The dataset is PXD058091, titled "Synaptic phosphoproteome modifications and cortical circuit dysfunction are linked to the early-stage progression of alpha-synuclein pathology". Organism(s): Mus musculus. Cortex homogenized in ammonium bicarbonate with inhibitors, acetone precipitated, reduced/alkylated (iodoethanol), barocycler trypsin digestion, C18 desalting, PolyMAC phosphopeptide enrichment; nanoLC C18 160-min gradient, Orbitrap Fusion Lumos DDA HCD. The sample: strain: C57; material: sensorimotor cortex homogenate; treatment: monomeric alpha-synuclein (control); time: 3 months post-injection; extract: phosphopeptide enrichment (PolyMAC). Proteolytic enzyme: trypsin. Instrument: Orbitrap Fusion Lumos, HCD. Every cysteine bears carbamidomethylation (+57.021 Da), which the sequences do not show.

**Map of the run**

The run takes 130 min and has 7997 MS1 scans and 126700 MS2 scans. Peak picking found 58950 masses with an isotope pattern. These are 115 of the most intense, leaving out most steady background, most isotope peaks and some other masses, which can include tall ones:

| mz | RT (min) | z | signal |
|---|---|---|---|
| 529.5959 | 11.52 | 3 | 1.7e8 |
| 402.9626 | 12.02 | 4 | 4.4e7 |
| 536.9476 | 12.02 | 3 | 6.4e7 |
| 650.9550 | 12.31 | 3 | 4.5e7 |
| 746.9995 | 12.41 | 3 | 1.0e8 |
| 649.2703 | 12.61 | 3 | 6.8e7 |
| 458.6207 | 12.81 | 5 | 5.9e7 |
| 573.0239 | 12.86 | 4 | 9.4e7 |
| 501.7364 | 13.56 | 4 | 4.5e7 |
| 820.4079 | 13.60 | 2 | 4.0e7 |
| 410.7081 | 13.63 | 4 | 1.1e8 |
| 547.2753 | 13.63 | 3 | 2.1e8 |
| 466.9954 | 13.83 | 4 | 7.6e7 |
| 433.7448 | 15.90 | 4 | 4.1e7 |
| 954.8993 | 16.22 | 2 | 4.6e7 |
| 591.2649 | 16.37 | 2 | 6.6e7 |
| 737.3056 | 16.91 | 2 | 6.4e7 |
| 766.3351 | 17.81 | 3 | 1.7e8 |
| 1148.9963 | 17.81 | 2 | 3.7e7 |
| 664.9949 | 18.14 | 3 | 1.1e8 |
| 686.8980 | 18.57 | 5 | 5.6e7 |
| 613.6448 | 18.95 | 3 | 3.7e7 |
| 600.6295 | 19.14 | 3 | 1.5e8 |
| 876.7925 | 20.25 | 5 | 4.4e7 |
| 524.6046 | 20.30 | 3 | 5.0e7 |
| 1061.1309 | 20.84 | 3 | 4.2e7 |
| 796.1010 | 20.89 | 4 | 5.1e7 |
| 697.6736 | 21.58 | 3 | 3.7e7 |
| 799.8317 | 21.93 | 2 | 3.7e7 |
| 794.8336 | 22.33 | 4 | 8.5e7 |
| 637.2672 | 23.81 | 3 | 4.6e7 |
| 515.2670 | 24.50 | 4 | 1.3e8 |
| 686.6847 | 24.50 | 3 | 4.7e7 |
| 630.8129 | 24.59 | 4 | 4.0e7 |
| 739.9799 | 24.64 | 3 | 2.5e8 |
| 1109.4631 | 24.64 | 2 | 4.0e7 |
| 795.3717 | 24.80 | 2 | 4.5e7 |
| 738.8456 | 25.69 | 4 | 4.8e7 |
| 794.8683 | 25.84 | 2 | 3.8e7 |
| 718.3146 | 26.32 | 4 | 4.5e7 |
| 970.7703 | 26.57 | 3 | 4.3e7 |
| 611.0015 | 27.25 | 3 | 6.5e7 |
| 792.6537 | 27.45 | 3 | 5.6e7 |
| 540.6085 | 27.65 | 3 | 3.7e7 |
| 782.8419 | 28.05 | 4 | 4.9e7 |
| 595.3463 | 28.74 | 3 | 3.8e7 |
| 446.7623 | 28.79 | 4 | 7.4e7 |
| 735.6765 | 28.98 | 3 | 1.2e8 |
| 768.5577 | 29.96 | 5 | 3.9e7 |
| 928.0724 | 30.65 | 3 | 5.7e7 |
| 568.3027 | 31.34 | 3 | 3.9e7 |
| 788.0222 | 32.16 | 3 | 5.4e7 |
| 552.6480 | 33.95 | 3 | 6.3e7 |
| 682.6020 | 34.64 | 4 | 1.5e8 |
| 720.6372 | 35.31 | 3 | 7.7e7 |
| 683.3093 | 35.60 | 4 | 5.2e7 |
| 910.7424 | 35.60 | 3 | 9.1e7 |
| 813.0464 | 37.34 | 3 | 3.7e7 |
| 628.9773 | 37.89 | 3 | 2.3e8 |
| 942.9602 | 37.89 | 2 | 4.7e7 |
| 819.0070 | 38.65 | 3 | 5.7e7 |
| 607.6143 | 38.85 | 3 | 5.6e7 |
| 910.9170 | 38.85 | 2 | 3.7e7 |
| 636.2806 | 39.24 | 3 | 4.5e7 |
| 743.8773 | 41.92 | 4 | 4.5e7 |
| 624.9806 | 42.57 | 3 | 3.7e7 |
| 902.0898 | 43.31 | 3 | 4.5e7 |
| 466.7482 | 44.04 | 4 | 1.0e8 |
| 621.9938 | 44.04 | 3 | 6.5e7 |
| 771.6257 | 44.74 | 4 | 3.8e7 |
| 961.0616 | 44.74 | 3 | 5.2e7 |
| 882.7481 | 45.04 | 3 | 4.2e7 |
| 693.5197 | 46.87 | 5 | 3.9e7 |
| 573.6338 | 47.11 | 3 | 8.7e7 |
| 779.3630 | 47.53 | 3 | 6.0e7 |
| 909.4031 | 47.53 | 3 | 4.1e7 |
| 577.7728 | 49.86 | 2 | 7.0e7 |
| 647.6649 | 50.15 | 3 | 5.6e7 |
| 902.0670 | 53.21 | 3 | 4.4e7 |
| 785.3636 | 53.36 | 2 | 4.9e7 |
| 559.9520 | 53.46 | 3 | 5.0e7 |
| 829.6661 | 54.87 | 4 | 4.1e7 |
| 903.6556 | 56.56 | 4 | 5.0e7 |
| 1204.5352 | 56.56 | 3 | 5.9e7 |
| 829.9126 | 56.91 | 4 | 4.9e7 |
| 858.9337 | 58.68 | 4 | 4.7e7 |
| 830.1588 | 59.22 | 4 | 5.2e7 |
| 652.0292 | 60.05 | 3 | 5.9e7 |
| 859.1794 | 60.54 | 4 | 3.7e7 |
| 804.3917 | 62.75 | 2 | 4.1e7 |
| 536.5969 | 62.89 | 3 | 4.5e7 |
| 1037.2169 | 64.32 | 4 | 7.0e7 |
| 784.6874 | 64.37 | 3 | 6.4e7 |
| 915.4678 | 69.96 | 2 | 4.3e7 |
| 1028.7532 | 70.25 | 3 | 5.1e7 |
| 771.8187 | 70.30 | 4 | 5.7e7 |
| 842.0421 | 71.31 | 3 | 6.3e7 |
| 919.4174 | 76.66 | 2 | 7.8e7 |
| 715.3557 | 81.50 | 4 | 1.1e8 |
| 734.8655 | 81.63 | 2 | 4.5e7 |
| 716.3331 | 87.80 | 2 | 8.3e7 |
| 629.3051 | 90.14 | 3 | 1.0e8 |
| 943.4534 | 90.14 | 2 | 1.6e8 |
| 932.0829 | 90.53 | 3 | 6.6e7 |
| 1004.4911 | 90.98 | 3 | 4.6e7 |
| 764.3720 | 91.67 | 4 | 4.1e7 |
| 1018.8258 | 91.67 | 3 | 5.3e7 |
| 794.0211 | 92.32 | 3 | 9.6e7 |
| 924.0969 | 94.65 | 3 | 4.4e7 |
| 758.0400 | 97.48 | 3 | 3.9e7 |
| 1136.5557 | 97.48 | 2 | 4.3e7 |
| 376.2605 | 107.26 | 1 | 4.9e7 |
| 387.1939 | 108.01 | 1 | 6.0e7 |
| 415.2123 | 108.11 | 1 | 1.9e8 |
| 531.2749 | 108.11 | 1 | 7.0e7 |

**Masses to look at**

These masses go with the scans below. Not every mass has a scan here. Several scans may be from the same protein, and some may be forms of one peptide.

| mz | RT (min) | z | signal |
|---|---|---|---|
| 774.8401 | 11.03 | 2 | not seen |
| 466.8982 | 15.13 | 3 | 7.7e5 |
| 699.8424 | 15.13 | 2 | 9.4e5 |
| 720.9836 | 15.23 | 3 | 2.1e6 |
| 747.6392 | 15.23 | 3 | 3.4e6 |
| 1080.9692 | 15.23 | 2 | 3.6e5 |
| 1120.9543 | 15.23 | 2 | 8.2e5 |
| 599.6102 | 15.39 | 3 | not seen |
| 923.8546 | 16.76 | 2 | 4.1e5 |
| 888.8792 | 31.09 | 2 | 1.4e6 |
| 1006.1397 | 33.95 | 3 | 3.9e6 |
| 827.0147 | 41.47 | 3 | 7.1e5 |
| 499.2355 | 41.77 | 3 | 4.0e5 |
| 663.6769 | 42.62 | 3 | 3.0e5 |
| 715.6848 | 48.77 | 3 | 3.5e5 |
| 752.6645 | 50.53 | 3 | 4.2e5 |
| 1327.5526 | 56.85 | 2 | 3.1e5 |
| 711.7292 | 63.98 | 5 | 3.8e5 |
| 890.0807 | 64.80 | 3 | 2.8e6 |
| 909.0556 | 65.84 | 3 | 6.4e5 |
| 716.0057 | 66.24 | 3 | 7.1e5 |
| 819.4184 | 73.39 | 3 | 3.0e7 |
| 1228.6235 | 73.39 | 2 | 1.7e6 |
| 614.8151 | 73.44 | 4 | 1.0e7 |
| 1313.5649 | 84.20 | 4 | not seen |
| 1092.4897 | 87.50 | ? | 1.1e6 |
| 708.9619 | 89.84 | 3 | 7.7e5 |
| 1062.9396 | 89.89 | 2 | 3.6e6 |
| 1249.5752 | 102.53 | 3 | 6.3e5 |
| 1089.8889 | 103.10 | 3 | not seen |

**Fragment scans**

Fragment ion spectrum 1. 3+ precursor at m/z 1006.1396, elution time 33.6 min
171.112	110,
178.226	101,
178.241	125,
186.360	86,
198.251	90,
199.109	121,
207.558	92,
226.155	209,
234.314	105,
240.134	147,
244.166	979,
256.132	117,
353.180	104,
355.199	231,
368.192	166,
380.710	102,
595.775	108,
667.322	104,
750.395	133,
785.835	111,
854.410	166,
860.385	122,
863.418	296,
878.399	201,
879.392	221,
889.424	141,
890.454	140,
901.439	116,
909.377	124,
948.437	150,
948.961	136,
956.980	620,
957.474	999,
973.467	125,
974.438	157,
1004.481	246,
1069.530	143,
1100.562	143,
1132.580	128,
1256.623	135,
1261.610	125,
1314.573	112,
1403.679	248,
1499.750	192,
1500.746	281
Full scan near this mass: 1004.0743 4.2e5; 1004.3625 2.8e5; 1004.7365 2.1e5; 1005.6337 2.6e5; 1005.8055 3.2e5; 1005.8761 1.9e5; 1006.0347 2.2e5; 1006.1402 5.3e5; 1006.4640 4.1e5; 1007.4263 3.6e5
Peptide call: TPGPPSSQGS[Phospho]PVDTQPAAQKDSSQTLEPK picked at isotope +1, 0.55; TPGPPSSQGSPVDT[Phospho]QPAAQKDSSQTLEPK picked at isotope +1, 0.10; TPGPPSS[Phospho]QGSPVDTQPAAQKDSSQTLEPK picked at isotope +1, 0.10; TPGPPS[Phospho]SQGSPVDTQPAAQKDSSQTLEPK picked at isotope +1, 0.10
The fragments leave the site open.
Source protein: Synaptojanin-1 (Synj1, Q8CHC4)
Labelled peaks, assuming the first:
957.474	b(20)-H3PO4++
244.166	y(2)
1500.746	y(14) isotope
1004.481	y(9)
355.199	y(3)-H2O
226.155	y(2)-H2O
878.399	b(10)-H3PO4
1499.750	y(14)
368.192	int(QPAA)
240.134	int(PAA)
750.395	y(14)++
1132.580	y(10)
199.109	b(2)
256.132	b(3)
171.112	a(2)
353.180	b(4)

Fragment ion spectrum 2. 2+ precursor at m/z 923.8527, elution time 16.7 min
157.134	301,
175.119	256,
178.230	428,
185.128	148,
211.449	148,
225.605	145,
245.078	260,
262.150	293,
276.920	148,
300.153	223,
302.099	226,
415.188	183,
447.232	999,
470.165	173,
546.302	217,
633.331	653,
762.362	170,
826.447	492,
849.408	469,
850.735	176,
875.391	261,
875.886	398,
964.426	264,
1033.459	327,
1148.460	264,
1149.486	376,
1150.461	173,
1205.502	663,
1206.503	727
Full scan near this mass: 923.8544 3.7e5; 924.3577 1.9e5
Peptide call: LADDEGDS[Phospho]DSESVGQSR, 0.99
Source protein: Tyrosine-protein kinase BAZ1B (Baz1b, Q9Z277)
Labelled peaks:
447.232	y(4)
1206.503	y(12)-H3PO4 isotope
1205.502	y(12)-H3PO4
633.331	y(6)
849.408	y(8)
1033.459	y(10)-H3PO4
157.134	a(2)
262.150	y(2)
1148.460	y(11)-H3PO4
964.426	y(9)
245.078	int(DE)
175.119	y(1)
302.099	int(ADD)
300.153	b(3)
546.302	y(5)
415.188	b(4)
762.362	y(7)
185.128	b(2)

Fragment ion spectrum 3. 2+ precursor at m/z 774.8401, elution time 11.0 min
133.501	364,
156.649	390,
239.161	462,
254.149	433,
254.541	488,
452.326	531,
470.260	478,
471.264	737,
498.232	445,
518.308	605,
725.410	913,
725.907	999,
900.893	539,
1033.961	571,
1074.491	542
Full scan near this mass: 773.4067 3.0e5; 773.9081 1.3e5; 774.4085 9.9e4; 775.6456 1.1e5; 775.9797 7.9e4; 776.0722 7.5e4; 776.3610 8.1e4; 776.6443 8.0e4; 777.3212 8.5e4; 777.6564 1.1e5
Peptide call: none found

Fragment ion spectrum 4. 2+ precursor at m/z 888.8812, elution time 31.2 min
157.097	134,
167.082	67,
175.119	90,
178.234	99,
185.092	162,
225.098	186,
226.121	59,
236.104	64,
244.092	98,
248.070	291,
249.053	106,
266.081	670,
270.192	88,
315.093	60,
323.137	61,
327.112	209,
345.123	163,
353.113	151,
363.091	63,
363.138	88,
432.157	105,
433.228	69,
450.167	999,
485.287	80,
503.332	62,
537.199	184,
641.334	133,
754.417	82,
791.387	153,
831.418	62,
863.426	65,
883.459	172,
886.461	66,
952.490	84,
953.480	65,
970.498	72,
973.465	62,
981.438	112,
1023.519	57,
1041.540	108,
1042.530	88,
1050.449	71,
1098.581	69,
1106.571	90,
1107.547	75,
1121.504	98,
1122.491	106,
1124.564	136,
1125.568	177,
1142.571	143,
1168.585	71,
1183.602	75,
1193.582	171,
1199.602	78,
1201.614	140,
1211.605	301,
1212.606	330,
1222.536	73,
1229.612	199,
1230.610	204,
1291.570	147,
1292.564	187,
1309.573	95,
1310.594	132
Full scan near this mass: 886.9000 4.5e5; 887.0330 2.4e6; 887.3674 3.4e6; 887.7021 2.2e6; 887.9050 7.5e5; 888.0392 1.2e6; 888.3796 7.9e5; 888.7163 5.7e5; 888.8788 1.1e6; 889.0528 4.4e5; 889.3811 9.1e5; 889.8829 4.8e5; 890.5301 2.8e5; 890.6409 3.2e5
Peptide call: RLSQS[Phospho]SLESATSPSCS, 0.50; RLSQSS[Phospho]LESATSPSCS, 0.45
The fragments leave the site open.
Source protein: Regulating synaptic membrane exocytosis protein 3 (Rims3, Q80U57)
Labelled peaks, assuming the first:
450.167	y(4)
266.081	y(2)
248.070	y(2)-H2O
327.112	int(PSC-H2O)
1230.610	b(12)-H3PO4 isotope
1229.612	b(12)-H3PO4
537.199	y(5)
883.459	b(8)-H3PO4
345.123	int(PSC)
185.092	int(SP)
353.113	y(3)
1142.571	b(11)-H3PO4
157.097	int(SP-CO)
641.334	b(6)-H3PO4
981.438	b(8)
1041.540	b(10)-H3PO4
1122.491	b(10)-NH3
432.157	y(4)-H2O
1121.504	b(10)-H2O
1309.573	b(12)-H2O
270.192	b(2)
754.417	b(7)-H3PO4
485.287	b(4)
1222.536	b(11)-H2O
970.498	b(9)-H3PO4
167.082	int(SP-H2O)

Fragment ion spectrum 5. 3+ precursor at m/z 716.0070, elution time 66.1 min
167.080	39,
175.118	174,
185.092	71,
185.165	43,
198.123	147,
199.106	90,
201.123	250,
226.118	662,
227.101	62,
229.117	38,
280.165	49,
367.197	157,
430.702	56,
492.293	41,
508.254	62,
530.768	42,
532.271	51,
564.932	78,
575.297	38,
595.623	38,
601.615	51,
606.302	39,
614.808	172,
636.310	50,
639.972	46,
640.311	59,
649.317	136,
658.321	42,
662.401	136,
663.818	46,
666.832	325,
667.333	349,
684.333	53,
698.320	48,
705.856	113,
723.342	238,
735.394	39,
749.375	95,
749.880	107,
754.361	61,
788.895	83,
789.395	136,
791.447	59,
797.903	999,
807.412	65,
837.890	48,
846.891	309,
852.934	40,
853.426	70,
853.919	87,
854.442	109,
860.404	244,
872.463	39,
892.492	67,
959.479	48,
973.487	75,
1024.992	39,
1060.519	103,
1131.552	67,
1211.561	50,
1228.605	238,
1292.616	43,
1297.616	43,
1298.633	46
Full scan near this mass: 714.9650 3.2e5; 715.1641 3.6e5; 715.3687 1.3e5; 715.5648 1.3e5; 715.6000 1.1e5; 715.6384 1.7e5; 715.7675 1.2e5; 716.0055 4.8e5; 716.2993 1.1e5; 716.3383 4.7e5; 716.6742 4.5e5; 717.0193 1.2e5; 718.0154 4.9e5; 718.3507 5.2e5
Peptide call: DLPQPSLS[Phospho]PASLHSQGFER, 0.95
Source protein: Oxysterol-binding protein-related protein 8 (Osbpl8, B9EJ86)
Labelled peaks:
797.903	y(15)-H3PO4++
226.118	y(3)++
846.891	y(15)++
201.123	a(2)
860.404	y(7)
723.342	y(6)
1228.605	y(11)
175.118	y(1)
614.808	y(11)++
649.317	y(12)-H3PO4++
705.856	y(13)-H3PO4++
749.880	y(14)-H3PO4++ isotope
1060.519	y(9)
749.375	y(14)-H3PO4++
973.487	y(8)
185.092	int(PS)
1131.552	y(10)
508.254	y(4)
430.702	y(7)++
636.310	y(5)
837.890	y(15)-H2O++
1297.616	y(12)-H3PO4
530.768	y(9)++
606.302	y(11)-NH3++
167.080	int(PS-H2O)
229.117	b(2)

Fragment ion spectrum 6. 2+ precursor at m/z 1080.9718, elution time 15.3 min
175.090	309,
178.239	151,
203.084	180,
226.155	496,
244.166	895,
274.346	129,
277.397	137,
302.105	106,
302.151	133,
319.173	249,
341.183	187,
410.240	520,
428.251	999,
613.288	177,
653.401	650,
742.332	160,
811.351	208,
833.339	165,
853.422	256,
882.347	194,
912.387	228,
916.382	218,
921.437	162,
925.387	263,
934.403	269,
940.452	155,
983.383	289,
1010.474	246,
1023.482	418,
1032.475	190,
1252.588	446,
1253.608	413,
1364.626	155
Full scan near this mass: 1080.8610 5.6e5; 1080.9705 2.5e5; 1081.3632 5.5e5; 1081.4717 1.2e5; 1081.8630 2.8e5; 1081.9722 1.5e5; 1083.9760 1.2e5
Peptide call: DSLSTHTS[Phospho]PSQSPNSVHGSR, 0.90
Source protein: Rabenosyn-5 (Rbsn, Q80Y56)
Labelled peaks:
1252.588	y(12)
853.422	y(8)
319.173	y(3)
811.351	b(8)-H3PO4
742.332	b(7)
940.452	y(9)

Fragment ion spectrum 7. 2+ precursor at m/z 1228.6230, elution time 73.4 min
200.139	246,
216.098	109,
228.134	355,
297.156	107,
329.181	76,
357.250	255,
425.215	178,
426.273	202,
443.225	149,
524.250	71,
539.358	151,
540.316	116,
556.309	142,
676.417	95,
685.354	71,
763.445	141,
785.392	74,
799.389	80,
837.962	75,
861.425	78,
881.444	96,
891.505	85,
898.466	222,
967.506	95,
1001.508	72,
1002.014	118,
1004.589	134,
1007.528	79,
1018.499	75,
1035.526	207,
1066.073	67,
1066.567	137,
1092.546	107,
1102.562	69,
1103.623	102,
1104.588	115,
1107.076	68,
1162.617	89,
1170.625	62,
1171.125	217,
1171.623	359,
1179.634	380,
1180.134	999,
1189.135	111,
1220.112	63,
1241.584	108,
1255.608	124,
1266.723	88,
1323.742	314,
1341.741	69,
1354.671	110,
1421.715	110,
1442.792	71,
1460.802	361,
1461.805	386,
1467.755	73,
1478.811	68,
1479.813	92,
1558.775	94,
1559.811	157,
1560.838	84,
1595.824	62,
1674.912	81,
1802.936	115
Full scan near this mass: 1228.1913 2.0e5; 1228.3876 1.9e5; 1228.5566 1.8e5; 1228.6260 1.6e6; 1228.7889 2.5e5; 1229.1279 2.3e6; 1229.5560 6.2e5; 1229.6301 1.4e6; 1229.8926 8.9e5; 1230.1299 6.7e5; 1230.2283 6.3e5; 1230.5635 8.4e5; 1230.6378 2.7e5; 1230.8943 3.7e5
Peptide call: NLSQIENVHGYVLQSHIS[Phospho]PLK, 0.99
Source protein: Disks large homolog 2 (Dlg2, Q91XM9)
Labelled peaks:
1180.134	precursor-H3PO4++ isotope
1461.805	y(13)-H3PO4 isotope
1179.634	precursor-H3PO4++
1460.802	y(13)-H3PO4
228.134	b(2)
1323.742	y(12)-H3PO4
357.250	y(3)
200.139	a(2)
898.466	b(8)
1035.526	b(9)
426.273	y(4)-H3PO4
425.215	b(4)-H2O
539.358	y(5)-H3PO4
443.225	b(4)
556.309	b(5)
763.445	y(7)-H3PO4
1066.567	y(19)-H3PO4++ isotope
1004.589	y(9)-H3PO4
1255.608	b(11)
1002.014	b(18)-H3PO4++ isotope
1802.936	y(16)-H3PO4
1354.671	b(12)
1421.715	y(12)
216.098	int(SQ)
1092.546	b(10)
297.156	b(3)-H2O
881.444	b(8)-NH3
676.417	y(6)-H3PO4
1558.775	y(13)
1266.723	y(11)-H3PO4
891.505	y(8)-H3PO4
799.389	b(7)
1007.528	y(17)++
861.425	y(7)
329.181	int(LSQ)
1018.499	b(9)-NH3
1467.755	b(13)
1001.508	b(18)-H3PO4++
685.354	b(6)
524.250	y(4)
1102.562	y(9)
1066.073	y(19)-H3PO4++
1220.112	precursor-NH3++
1595.824	b(14)

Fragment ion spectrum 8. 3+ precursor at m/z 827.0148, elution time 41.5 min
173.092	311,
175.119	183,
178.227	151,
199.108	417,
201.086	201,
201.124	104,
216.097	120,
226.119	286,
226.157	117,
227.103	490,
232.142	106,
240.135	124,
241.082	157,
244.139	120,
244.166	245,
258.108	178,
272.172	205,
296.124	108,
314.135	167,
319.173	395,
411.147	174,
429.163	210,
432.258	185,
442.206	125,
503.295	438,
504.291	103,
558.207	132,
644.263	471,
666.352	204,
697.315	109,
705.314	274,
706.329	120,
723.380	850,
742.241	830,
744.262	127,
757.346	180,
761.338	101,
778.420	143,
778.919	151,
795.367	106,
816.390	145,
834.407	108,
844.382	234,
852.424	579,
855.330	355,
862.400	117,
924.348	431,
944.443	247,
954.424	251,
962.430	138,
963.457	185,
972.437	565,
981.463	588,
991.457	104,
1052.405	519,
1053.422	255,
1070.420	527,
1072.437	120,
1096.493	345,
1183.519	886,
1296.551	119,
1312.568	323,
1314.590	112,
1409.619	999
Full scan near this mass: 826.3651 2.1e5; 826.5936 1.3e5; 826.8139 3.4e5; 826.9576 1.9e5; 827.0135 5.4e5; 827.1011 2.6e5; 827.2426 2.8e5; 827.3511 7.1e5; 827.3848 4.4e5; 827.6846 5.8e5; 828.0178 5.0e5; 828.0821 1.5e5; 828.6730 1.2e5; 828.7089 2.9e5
Peptide call: SRS[Phospho]ESDLSQPESDEEGYALSGR, 0.80; SRSES[Phospho]DLSQPESDEEGYALSGR, 0.15
The fragments leave the site open.
Source protein: HECT-type E3 ubiquitin transferase (Herc1, E9PZP8)
Labelled peaks, assuming the first:
1409.619	y(13)
1183.519	y(11)
723.380	y(7)
742.241	b(6)
981.463	y(9)
852.424	y(8)
972.437	b(9)-H3PO4
1070.420	b(9)
1052.405	b(9)-H2O
227.103	int(PE)
644.263	b(6)-H3PO4
503.295	y(5)
924.348	b(8)-H2O
199.108	int(PE-CO)
319.173	y(3)
855.330	b(7)
1096.493	y(10)
1312.568	y(12)
226.119	int(QP)
705.314	y(13)++
844.382	b(8)-H3PO4
429.163	int(PESD)
666.352	y(6)
963.457	y(9)-H2O
432.258	y(4)
175.119	y(1)
757.346	b(7)-H3PO4
314.135	int(PES)
558.207	int(PESDE)
442.206	b(4)-H3PO4
244.139	b(2)
216.097	int(SQ)
296.124	int(PES-H2O)
834.407	y(8)-H2O
232.142	y(2)
201.124	int(LS)

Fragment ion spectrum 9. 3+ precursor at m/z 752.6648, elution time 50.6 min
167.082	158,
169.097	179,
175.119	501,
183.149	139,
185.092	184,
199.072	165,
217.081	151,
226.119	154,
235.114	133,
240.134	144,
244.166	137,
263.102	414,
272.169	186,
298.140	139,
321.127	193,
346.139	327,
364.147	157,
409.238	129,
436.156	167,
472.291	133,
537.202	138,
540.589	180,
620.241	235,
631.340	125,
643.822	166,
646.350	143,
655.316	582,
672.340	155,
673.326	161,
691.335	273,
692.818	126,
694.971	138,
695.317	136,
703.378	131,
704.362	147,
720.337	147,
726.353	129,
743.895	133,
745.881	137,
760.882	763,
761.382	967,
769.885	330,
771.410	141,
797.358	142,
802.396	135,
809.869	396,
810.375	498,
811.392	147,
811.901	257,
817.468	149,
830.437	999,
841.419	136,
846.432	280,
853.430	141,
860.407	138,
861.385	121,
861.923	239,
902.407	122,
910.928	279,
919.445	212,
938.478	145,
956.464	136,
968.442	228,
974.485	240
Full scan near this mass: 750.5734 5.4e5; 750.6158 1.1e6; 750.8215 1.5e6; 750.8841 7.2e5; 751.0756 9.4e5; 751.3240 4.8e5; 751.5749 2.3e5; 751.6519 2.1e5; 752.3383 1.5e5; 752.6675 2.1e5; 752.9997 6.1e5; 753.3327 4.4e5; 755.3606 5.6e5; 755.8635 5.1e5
Peptide call: [Acetyl]-MFDTTPHSGRSS[Phospho]PSSSPSLR, 0.65; [Acetyl]-MFDTTPHS[Phospho]GRSSPSSSPSLR, 0.10; [Acetyl]-MFDTTPHSGRS[Phospho]SPSSSPSLR, 0.10
The fragments leave the site open.
Source protein: Protein Aster-A (Gramd1a, Q8VEF1)
Labelled peaks, assuming the first:
830.437	y(8)
761.382	y(15)-H3PO4++ isotope
760.882	y(15)-H3PO4++
175.119	y(1)
810.375	y(15)++ isotope
809.869	y(15)++
910.928	y(17)++
811.901	y(16)-H3PO4++ isotope
861.923	y(17)-H3PO4++
620.241	b(5)-H2O
968.442	y(18)++
919.445	y(18)-H3PO4++
321.127	b(2)
436.156	b(3)
643.822	y(13)-H3PO4++
811.392	y(16)-H3PO4++
646.350	y(6)
537.202	b(4)
860.407	y(16)++
472.291	y(4)
692.818	y(13)++
902.407	y(17)-NH3++

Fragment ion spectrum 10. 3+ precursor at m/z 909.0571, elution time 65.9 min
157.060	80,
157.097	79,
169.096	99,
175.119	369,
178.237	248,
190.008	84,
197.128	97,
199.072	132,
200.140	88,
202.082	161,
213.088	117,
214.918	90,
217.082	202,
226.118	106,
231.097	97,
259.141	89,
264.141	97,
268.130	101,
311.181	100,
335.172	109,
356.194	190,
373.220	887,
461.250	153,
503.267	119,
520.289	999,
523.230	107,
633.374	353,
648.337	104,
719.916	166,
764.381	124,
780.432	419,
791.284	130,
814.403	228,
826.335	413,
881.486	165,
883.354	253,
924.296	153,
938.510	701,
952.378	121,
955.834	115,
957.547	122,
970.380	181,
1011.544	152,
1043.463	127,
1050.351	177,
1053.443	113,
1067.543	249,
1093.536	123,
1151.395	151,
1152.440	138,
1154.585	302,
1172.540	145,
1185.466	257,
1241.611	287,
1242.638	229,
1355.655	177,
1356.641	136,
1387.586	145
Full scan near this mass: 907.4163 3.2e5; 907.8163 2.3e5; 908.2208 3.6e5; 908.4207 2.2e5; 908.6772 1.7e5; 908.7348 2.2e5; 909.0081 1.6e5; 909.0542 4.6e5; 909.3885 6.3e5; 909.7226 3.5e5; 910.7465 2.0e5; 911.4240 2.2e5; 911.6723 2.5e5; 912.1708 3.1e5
Peptide call: [Gln->pyro-Glu]-QGS[Phospho]RESTDGSTNSNSSEGTFIFPTR, 0.60; [Gln->pyro-Glu]-QGSRES[Phospho]TDGSTNSNSSEGTFIFPTR, 0.30; [Gln->pyro-Glu]-QGSREST[Phospho]DGSTNSNSSEGTFIFPTR, 0.05
The fragments leave the site open.
Source protein: Regulating synaptic membrane exocytosis protein 3 (Rims3, Q80U57)
Labelled peaks, assuming the first:
520.289	y(4)
373.220	y(3)
938.510	y(8)
780.432	y(6)
826.335	b(8)-H3PO4
175.119	y(1)
633.374	y(5)
1154.585	y(10)
1241.611	y(11)
1185.466	b(12)-H3PO4
883.354	b(9)-H3PO4
1067.543	y(9)
217.082	int(ES)
356.194	y(3)-NH3
970.380	b(10)-H3PO4
1355.655	y(12)
1050.351	b(10)-H2O
881.486	y(7)
202.082	int(NS)
461.250	y(8)-NH3++
924.296	b(8)
1151.395	b(11)-H2O
199.072	int(ES-H2O)
791.284	b(7)-H2O
503.267	y(4)-NH3
523.230	b(5)-H3PO4
259.141	y(2)-NH3

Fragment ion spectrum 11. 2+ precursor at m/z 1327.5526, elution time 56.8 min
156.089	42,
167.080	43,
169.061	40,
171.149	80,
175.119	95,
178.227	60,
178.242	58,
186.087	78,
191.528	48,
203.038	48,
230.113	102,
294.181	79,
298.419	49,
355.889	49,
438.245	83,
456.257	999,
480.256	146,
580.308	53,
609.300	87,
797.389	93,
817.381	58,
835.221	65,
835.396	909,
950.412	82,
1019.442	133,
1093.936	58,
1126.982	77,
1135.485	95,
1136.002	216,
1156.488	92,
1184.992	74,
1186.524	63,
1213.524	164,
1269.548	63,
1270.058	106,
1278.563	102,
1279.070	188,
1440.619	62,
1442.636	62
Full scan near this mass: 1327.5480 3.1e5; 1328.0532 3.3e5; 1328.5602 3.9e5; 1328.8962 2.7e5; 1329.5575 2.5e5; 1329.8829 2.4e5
Peptide call: GQTPLTEGSEDLDGHS[Phospho]DPEESFAR, 0.90
Source protein: Reticulophagy regulator 3 (Retreg3, Q9CQV4)
Labelled peaks:
835.396	y(7)
1279.070	precursor-H3PO4++ isotope
1213.524	y(11)-H3PO4
480.256	y(4)
1019.442	y(9)-H3PO4
1278.563	precursor-H3PO4++
230.113	int(QT)
175.119	y(1)
609.300	y(5)
950.412	y(8)
186.087	b(2)
817.381	y(7)-H2O
580.308	b(6)-H2O
169.061	b(2)-NH3

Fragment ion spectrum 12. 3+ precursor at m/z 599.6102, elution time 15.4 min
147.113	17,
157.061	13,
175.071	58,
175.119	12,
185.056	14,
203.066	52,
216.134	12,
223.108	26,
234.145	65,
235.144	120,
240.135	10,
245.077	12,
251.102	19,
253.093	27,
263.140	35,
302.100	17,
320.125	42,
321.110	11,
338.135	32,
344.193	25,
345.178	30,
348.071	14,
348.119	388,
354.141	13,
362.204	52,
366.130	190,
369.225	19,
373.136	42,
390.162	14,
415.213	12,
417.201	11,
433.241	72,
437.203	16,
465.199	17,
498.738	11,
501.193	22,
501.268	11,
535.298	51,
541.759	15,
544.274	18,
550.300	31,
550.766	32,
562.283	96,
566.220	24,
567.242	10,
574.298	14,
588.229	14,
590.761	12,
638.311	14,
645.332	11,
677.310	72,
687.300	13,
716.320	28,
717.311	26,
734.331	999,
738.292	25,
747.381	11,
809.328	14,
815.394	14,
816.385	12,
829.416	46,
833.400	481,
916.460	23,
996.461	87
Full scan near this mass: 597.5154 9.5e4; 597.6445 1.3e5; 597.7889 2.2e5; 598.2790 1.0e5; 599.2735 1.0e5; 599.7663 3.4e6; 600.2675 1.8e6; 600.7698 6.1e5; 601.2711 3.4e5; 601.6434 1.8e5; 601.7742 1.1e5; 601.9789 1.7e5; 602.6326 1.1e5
Peptide call: RASGS[Phospho]AGAAASPSAAAAGER picked at isotope +1, 0.25; RAS[Phospho]GSAGAAASPSAAAAGER picked at isotope +1, 0.15; RASGSAGAAAS[Phospho]PSAAAAGER picked at isotope +1, 0.05
The fragments leave the site open.
Source protein: Stromal interaction molecule 2 (Stim2, P83093), if the peptide is right
Labelled peaks, assuming the first:
829.416	y(9)
738.292	b(8)
916.460	y(10)
574.298	y(6)
809.328	b(9)
175.119	y(1)
415.213	y(9)++
645.332	y(7)
567.242	b(13)-H2O++

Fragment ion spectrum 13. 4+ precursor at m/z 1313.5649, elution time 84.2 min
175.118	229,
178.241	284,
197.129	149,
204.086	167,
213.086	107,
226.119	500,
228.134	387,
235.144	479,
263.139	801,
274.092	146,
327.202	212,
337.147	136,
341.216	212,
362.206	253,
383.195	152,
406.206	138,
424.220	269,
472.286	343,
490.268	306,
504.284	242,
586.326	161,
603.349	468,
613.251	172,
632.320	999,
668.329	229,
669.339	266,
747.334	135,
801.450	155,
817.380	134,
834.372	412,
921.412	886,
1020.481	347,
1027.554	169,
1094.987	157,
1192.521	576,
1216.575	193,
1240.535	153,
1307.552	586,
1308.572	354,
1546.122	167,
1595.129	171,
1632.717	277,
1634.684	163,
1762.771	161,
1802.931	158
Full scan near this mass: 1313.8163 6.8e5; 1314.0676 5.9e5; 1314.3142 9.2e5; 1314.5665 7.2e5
Peptide call: no reliable match

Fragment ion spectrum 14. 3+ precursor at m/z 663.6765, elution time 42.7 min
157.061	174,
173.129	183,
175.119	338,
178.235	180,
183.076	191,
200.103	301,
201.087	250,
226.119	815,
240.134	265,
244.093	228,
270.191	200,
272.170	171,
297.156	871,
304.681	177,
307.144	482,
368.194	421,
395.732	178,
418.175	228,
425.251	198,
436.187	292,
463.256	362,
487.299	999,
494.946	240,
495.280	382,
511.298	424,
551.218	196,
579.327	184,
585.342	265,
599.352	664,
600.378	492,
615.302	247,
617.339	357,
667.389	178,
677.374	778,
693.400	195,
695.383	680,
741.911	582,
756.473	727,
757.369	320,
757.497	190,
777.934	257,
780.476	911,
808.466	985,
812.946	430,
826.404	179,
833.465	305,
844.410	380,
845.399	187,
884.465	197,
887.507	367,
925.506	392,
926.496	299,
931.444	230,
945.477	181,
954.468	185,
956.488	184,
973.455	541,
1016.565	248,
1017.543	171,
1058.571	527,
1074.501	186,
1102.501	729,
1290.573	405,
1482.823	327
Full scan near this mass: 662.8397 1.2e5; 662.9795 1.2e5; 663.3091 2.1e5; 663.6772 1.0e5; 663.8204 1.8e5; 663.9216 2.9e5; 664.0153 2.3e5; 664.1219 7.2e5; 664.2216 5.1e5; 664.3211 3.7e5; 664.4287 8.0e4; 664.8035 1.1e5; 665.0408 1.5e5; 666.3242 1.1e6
Peptide call: RVTLDGDSEEMGVIPSKR, 0.99
Source protein: Disks large homolog 2 (Dlg2, Q91XM9)
Labelled peaks:
487.299	y(4)
1102.501	b(10)
756.473	y(7)
973.455	b(9)
600.378	y(5)
1290.573	b(12)
844.410	b(8)
887.507	y(8)
175.119	y(1)
757.369	b(7)
585.342	b(5)
1016.565	y(9)
1074.501	a(10)
826.404	b(8)-H2O

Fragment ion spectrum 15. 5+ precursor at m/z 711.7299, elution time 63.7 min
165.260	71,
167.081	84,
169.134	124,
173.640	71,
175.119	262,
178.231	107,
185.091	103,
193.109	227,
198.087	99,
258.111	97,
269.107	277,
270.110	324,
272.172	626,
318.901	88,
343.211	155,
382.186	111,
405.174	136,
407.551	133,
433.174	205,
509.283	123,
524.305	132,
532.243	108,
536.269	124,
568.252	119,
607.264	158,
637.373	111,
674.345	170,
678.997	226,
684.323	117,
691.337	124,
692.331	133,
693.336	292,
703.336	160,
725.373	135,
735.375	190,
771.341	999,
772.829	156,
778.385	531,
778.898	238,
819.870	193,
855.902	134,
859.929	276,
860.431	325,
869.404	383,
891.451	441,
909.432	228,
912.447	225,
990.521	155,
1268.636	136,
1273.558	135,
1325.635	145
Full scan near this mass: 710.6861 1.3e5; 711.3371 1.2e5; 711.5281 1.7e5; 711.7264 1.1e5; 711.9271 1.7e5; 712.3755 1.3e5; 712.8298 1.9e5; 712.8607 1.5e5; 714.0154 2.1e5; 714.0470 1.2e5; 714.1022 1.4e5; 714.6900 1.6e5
Peptide call: HMLGEDDYTRPPEPVYSTVN[Deamidated]KLCDKPAS[Phospho]PR picked at isotope +1, 0.90
Source protein: Disks large homolog 2 (Dlg2, Q91XM9)
Labelled peaks:
771.341	b(13)++
272.172	y(2)
778.385	y(14)-H3PO4++
869.404	b(15)++
860.431	y(15)-H3PO4++ isotope
269.107	b(2)
859.929	y(15)-H3PO4++
175.119	y(1)
912.447	y(8)-H3PO4
819.870	b(14)++
607.264	y(5)
1268.636	y(11)-H3PO4
509.283	y(5)-H3PO4
568.252	b(5)
382.186	b(3)
637.373	y(6)-H3PO4

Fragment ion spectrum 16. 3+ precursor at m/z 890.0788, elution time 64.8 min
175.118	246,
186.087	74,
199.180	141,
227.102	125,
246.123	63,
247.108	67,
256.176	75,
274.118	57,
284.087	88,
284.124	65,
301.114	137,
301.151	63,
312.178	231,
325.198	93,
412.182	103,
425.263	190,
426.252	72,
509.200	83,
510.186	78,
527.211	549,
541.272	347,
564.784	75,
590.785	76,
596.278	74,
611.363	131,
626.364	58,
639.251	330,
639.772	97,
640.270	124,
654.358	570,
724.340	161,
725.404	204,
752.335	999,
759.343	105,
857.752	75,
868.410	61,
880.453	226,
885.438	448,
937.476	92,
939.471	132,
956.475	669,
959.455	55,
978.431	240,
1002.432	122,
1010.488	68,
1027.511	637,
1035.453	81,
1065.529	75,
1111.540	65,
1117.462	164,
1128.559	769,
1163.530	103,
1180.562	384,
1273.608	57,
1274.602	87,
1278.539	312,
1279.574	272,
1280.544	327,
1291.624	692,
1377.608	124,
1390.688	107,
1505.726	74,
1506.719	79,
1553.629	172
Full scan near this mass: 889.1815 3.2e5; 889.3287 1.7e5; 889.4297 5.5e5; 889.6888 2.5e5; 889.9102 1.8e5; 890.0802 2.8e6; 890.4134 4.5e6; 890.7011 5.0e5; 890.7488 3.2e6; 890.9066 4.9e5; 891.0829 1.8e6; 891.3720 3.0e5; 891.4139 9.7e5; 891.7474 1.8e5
Peptide call: RVS[Phospho]TDLPEGQDVYTAACNSVIHR, 0.75; RVST[Phospho]DLPEGQDVYTAACNSVIHR, 0.20
The fragments leave the site open.
Source protein: HECT-type E3 ubiquitin transferase (Herc1, E9PZP8)
Labelled peaks, assuming the first:
752.335	b(6)
1128.559	y(10)
1291.624	y(11)
956.475	y(8)
1027.511	y(9)
654.358	b(6)-H3PO4
527.211	int(PEGQD)
885.438	y(7)
1180.562	b(11)-H3PO4
541.272	b(5)-H3PO4
639.251	b(5)
1278.539	b(11)
175.118	y(1)
978.431	b(8)
312.178	y(2)
880.453	b(8)-H3PO4
725.404	y(6)
425.263	y(3)
724.340	a(6)
301.114	int(GQD)
611.363	y(5)
227.102	int(PE)
640.270	b(11)++ isotope
1377.608	b(12)
1390.688	y(12)
412.182	int(PEGQ)
639.772	b(11)++
325.198	b(3)-H3PO4
937.476	b(9)-H3PO4
1274.602	y(11)-NH3
1035.453	b(9)
1506.719	y(13) isotope
590.785	b(11)-H3PO4++
256.176	b(2)
564.784	y(10)++
1065.529	b(10)-H3PO4
1505.726	y(13)
186.087	int(GQ)
1010.488	y(9)-NH3
1111.540	y(10)-NH3
284.124	int(PEG)
301.151	int(NSV)
868.410	y(7)-NH3
1273.608	y(11)-H2O
Probable second peptide in the scan: LISWYDNEYGYSNR (2+, m/z 890.41): y(5) 596.278, y(6) 759.343, y(8) 1002.432, y(9) 1117.462, y(12) 1553.629

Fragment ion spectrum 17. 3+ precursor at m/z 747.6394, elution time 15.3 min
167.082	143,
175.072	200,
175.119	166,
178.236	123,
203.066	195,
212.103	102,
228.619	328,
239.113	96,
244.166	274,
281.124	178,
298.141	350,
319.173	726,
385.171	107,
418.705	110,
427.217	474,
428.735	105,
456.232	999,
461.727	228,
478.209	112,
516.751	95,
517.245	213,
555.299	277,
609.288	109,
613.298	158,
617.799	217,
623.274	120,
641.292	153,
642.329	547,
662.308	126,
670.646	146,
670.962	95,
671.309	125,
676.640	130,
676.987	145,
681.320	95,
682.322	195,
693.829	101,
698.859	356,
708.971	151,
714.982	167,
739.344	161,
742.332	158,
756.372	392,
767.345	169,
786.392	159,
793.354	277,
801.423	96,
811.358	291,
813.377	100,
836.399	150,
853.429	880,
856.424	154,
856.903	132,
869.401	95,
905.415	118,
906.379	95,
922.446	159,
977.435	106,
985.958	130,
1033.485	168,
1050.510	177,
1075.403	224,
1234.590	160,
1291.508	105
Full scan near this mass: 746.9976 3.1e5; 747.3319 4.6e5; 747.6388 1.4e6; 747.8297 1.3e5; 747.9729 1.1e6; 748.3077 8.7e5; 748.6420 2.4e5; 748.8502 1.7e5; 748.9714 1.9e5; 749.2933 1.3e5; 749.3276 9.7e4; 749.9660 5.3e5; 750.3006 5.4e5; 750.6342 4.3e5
Relative to scan 6, this peptide measures about 79.97 Da heavier. Shared peaks include scan 6's b(7), y(3) and y(8).
Peptide call: DSLSTHTS[Phospho]PSQS[Phospho]PNSVHGSR, 0.90
Source protein: Rabenosyn-5 (Rbsn, Q80Y56)
Labelled peaks:
456.232	y(4)
853.429	y(8)
319.173	y(3)
642.329	y(6)
427.217	y(8)++
756.372	y(7)
298.141	b(3)-H2O
228.619	y(4)++
811.358	b(8)-H3PO4
555.299	y(5)
461.727	y(9)-H3PO4++
1075.403	b(10)-H2O
617.799	y(12)-H3PO4++
175.072	a(2)
203.066	b(2)
1050.510	y(10)-H3PO4
714.982	precursor-H3PO4+++
175.119	y(1)
739.344	y(7)-NH3
1234.590	y(12)-H3PO4
922.446	y(9)-H3PO4
742.332	b(7)
613.298	a(6)
641.292	b(6)
836.399	y(8)-NH3
623.274	b(6)-H2O
418.705	y(8)-NH3++
385.171	b(4)-H2O
212.103	int(PN)
239.113	int(TH)

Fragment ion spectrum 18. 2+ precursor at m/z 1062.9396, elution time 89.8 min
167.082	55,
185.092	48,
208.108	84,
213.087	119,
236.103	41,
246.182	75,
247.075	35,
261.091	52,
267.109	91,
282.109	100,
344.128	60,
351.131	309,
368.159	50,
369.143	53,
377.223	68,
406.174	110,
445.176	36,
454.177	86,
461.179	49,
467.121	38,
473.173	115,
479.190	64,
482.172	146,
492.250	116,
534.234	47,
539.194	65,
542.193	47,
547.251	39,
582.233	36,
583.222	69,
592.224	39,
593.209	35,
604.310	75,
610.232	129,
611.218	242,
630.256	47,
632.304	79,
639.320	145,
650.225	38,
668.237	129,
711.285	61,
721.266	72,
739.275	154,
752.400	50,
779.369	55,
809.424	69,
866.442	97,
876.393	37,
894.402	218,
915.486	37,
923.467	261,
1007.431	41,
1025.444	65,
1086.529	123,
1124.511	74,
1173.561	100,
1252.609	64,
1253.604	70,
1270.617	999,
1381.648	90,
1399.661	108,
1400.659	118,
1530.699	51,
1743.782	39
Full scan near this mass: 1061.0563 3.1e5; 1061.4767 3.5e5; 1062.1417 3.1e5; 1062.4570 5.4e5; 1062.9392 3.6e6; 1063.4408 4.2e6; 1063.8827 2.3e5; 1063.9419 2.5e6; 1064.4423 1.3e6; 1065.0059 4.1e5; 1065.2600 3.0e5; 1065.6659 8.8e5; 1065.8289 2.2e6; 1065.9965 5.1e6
Peptide call: GASS[Phospho]PDMEPSYGGGLFDMVK, 0.85; GAS[Phospho]SPDMEPSYGGGLFDMVK, 0.15
The fragments leave the site open.
Source protein: Auxilin (Dnajc6, Q80TZ3)
Labelled peaks, assuming the first:
1270.617	y(12)
923.467	y(9)
639.320	y(5)
1086.529	y(10)
1400.659	y(13) isotope
492.250	y(4)
473.173	int(PDME)
1399.661	y(13)
1173.561	y(11)
866.442	y(8)
1381.648	y(13)-H2O
246.182	y(2)
1253.604	y(12)-H2O isotope
809.424	y(7)
377.223	y(3)
1252.609	y(12)-H2O
344.128	int(PDM)
1530.699	y(14)
752.400	y(6)
467.121	int(SS[Phospho]PD)
445.176	int(MEPS)

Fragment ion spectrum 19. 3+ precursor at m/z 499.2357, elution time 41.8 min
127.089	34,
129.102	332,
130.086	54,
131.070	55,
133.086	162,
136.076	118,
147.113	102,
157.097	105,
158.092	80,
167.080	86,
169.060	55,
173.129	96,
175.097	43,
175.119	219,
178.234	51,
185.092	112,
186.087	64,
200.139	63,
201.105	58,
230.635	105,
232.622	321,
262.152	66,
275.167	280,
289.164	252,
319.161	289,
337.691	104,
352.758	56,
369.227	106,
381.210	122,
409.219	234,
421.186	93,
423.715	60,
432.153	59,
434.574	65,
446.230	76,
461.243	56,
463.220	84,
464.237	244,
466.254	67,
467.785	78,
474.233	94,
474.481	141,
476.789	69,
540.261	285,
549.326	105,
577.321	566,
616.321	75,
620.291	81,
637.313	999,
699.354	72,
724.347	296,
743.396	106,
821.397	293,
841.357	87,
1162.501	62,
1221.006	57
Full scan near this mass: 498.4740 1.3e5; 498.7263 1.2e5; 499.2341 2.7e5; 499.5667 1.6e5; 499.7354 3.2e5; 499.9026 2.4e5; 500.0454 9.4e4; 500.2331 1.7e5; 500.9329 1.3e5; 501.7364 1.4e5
Peptide call: HRTS[Phospho]LPSPMFSR, 0.80; HRT[Phospho]SLPSPMFSR, 0.15
The fragments leave the site open.
Source protein: Oxysterol-binding protein-related protein 1 (Osbpl1a, Q91XL9)
Labelled peaks, assuming the first:
637.313	y(5)
577.321	b(5)-H3PO4
232.622	b(4)-H3PO4++
724.347	y(6)
821.397	y(7)
319.161	y(5)++
540.261	y(4)
289.164	b(5)-H3PO4++
464.237	b(4)-H3PO4
409.219	y(3)
175.119	y(1)
381.210	b(7)-H3PO4++
185.092	int(PS)
157.097	int(PS-CO)
337.691	b(6)-H3PO4++
421.186	b(7)-H2O++
167.080	int(PS-H2O)
620.291	y(5)-NH3
158.092	y(1)-NH3
262.152	y(2)

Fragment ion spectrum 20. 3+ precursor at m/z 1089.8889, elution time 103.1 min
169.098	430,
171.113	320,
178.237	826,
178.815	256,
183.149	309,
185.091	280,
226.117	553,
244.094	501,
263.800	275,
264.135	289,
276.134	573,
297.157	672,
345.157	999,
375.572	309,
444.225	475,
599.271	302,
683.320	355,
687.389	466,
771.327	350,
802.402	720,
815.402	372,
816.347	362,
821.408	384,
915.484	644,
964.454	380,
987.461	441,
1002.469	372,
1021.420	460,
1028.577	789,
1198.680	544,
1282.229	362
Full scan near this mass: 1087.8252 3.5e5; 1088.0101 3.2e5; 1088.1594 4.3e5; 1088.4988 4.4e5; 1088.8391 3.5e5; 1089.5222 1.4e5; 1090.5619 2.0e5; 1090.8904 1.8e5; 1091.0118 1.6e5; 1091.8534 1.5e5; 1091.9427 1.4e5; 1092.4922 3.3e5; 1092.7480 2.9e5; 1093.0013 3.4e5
Peptide call: FQS[Phospho]VPAQPGQTSPLLQYFGILLDQGQLNK, 0.35; FQSVPAQPGQTS[Phospho]PLLQYFGILLDQGQLNK, 0.30; FQSVPAQPGQTSPLLQY[Phospho]FGILLDQGQLNK, 0.20
The fragments leave the site open.
Source protein: Clathrin heavy chain 1 (Cltc, Q68FD5)
Labelled peaks, assuming the first:
345.157	b(3)-H3PO4
1028.577	y(9)
802.402	y(7)
297.157	int(PAQ)
915.484	y(8)
276.134	b(2)
1198.680	y(11)
444.225	b(4)-H3PO4
687.389	y(6)

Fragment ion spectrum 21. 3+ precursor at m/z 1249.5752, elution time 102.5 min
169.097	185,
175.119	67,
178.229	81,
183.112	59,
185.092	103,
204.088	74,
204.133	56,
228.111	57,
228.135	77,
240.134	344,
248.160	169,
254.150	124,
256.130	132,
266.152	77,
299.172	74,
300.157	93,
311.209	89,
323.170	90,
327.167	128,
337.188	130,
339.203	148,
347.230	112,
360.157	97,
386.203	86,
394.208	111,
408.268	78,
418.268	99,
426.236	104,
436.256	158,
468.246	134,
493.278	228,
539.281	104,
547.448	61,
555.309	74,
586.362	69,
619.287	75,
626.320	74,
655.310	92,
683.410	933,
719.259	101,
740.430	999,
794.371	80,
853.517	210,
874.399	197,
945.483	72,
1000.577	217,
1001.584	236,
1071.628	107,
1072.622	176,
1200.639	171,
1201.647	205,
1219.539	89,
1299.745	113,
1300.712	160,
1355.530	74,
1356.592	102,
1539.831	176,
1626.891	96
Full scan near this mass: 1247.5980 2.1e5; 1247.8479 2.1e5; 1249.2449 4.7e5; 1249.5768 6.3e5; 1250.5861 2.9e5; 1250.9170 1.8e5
Peptide call: ASLNPFDEDDLSS[Phospho]PTEGAIS[Phospho]PAAVEAFLGPPAAVTK picked at isotope +2, 0.50; ASLNPFDEDDLS[Phospho]SPTEGAIS[Phospho]PAAVEAFLGPPAAVTK picked at isotope +2, 0.15; ASLNPFDEDDLS[Phospho]S[Phospho]PTEGAISPAAVEAFLGPPAAVTK picked at isotope +2, 0.10; ASLNPFDEDDLSSPT[Phospho]EGAIS[Phospho]PAAVEAFLGPPAAVTK picked at isotope +2, 0.05
The fragments leave the site open.
Source protein: Rabenosyn-5 (Rbsn, Q80Y56)
Labelled peaks, assuming the first:
740.430	y(8)
683.410	y(7)
240.134	int(PAA)
1001.584	y(10) isotope
1000.577	y(10)
853.517	y(9)
874.399	b(8)
169.097	int(PA)
1072.622	y(11) isotope
248.160	y(2)
436.256	int(PPAAV)
339.203	int(PAAV)
468.246	int(PAAVE)
337.188	int(PPAA)
254.150	b(3)-H2O
1299.745	y(13)
347.230	y(3)
1071.628	y(11)
539.281	int(PAAVEA)
719.259	int(PFDEDD)
418.268	y(4)
360.157	int(PFD)
300.157	int(AVE)
323.170	int(GPPA)
386.203	b(4)
228.135	int(LN)
266.152	int(PPA)
945.483	y(19)++
586.362	y(6)

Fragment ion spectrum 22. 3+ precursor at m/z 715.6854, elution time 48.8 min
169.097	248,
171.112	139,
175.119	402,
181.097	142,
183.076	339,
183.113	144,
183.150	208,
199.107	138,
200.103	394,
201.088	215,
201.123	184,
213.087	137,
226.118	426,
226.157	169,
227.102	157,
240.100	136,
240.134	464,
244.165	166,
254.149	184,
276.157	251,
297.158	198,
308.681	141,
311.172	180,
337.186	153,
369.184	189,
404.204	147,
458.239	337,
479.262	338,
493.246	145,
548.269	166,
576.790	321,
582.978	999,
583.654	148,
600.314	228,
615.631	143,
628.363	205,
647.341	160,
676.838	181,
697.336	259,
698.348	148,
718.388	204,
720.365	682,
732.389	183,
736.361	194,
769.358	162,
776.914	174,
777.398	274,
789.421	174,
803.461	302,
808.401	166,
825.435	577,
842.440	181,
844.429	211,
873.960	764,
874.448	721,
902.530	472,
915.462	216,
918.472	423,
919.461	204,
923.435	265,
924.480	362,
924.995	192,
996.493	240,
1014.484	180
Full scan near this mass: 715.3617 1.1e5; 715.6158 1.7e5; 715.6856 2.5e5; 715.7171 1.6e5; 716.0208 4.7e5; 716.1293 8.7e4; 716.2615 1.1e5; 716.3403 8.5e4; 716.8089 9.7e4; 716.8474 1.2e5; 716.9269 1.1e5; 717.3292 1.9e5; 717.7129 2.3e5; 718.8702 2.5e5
Peptide call: AQTPPISSLPAS[Phospho]PSDEVGRR, 0.90
Source protein: HECT-type E3 ubiquitin transferase (Herc1, E9PZP8)
Labelled peaks:
873.960	y(17)-H3PO4++
720.365	y(14)-H3PO4++
825.435	y(16)-H3PO4++
175.119	y(1)
200.103	b(2)
924.480	y(18)-H3PO4++
183.076	b(2)-NH3
458.239	y(8)++
576.790	y(11)-H3PO4++
915.462	y(8)
676.838	y(13)-H3PO4++
776.914	y(15)-H3PO4++
769.358	y(14)++
308.681	y(5)++

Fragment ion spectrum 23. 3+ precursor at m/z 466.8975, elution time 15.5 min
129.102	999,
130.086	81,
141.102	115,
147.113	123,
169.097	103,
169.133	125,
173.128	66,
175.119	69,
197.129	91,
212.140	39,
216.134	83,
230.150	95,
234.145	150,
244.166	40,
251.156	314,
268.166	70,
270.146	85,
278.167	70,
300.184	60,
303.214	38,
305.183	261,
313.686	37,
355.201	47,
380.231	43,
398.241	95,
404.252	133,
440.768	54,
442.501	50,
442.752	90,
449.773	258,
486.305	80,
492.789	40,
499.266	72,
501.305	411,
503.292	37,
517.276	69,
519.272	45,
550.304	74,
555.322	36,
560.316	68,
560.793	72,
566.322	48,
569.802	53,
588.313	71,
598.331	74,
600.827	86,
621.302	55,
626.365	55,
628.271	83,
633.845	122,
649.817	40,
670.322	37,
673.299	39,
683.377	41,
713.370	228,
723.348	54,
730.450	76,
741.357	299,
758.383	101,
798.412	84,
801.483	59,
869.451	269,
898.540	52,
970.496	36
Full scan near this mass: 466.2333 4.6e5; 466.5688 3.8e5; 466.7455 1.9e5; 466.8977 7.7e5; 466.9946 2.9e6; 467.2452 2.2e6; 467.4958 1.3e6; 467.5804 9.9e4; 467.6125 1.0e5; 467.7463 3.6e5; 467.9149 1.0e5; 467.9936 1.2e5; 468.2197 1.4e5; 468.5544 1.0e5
Peptide call: RTATSASAS[Phospho]PTLR, 0.90
Source protein: Auxilin (Dnajc6, Q80TZ3)
Labelled peaks:
486.305	y(4)
499.266	b(5)-H2O
588.313	b(6)
278.167	y(5)-H3PO4++
517.276	b(5)
175.119	y(1)
560.316	a(6)
626.365	y(6)-H3PO4
313.686	y(6)-H3PO4++
555.322	y(5)-H3PO4

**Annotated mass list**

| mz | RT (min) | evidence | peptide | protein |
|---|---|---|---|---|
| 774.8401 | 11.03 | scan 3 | unlabelled | - |
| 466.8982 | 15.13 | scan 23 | RTATSASAS[Phospho]PTLR | Dnajc6 |
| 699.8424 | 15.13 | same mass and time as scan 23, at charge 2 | RTATSASAS[Phospho]PTLR | Dnajc6 |
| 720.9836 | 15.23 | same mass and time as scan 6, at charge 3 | DSLSTHTS[Phospho]PSQSPNSVHGSR | Rbsn |
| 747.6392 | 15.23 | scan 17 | DSLSTHTS[Phospho]PSQS[Phospho]PNSVHGSR | Rbsn |
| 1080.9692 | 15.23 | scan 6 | DSLSTHTS[Phospho]PSQSPNSVHGSR | Rbsn |
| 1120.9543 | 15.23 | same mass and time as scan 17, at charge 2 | DSLSTHTS[Phospho]PSQS[Phospho]PNSVHGSR | Rbsn |
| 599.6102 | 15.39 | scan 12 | RASGS[Phospho]AGAAASPSAAAAGER picked at isotope +1 (only a guess) | Stim2, if the peptide is right |
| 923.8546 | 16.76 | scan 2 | LADDEGDS[Phospho]DSESVGQSR | Baz1b |
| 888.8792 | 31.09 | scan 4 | RLSQS[Phospho]SLESATSPSCS (site uncertain) | Rims3 |
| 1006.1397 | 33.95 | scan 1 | TPGPPSSQGS[Phospho]PVDTQPAAQKDSSQTLEPK picked at isotope +1 (site uncertain) | Synj1 |
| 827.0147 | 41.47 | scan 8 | SRS[Phospho]ESDLSQPESDEEGYALSGR (site uncertain) | Herc1 |
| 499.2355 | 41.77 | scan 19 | HRTS[Phospho]LPSPMFSR (site uncertain) | Osbpl1a |
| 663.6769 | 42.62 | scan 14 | RVTLDGDSEEMGVIPSKR | Dlg2 |
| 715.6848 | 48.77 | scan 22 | AQTPPISSLPAS[Phospho]PSDEVGRR | Herc1 |
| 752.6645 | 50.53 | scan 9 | [Acetyl]-MFDTTPHSGRSS[Phospho]PSSSPSLR (site uncertain) | Gramd1a |
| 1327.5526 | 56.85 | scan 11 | GQTPLTEGSEDLDGHS[Phospho]DPEESFAR | Retreg3 |
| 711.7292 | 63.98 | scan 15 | HMLGEDDYTRPPEPVYSTVN[Deamidated]KLCDKPAS[Phospho]PR picked at isotope +1 | Dlg2 |
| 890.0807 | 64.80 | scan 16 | RVS[Phospho]TDLPEGQDVYTAACNSVIHR (site uncertain) | Herc1 |
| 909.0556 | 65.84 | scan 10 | [Gln->pyro-Glu]-QGS[Phospho]RESTDGSTNSNSSEGTFIFPTR (site uncertain) | Rims3 |
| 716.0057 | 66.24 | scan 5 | DLPQPSLS[Phospho]PASLHSQGFER | Osbpl8 |
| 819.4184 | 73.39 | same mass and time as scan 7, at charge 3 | NLSQIENVHGYVLQSHIS[Phospho]PLK | Dlg2 |
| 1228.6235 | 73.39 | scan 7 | NLSQIENVHGYVLQSHIS[Phospho]PLK | Dlg2 |
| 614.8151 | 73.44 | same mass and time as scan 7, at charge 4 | NLSQIENVHGYVLQSHIS[Phospho]PLK | Dlg2 |
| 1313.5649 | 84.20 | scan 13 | unlabelled | - |
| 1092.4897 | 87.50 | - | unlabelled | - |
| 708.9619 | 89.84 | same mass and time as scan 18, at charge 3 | GASS[Phospho]PDMEPSYGGGLFDMVK (site uncertain) | Dnajc6 |
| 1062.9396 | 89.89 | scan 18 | GASS[Phospho]PDMEPSYGGGLFDMVK (site uncertain) | Dnajc6 |
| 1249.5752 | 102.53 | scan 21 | ASLNPFDEDDLSS[Phospho]PTEGAIS[Phospho]PAAVEAFLGPPAAVTK picked at isotope +2 (site uncertain) | Rbsn |
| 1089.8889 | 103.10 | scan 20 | FQS[Phospho]VPAQPGQTSPLLQYFGILLDQGQLNK (site uncertain) | Cltc |

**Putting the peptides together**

- Scans 4 and 10: 2 peptides of Regulating synaptic membrane exocytosis protein 3 (Rims3, Q80U57). These scans cover residues 102-126 and 292-307 of its 307 residues.
- Scans 6, 17 and 21: 2 peptides of Rabenosyn-5 (Rbsn, Q80Y56). These scans cover residues 207-226 and 623-658 of its 783 residues.
- Scans 7, 14 and 15: 3 peptides of Disks large homolog 2 (Dlg2, Q91XM9). These scans cover residues 48-68, 333-362 and 583-600 of its 852 residues.
- Scans 8, 16 and 22: 3 peptides of HECT-type E3 ubiquitin transferase (Herc1, E9PZP8). These scans cover residues 1426-1448, 1510-1531 and 2697-2716 of its 4859 residues.
- Scans 18 and 23: 2 peptides of Auxilin (Dnajc6, Q80TZ3). These scans cover residues 33-52 and 587-599 of its 938 residues.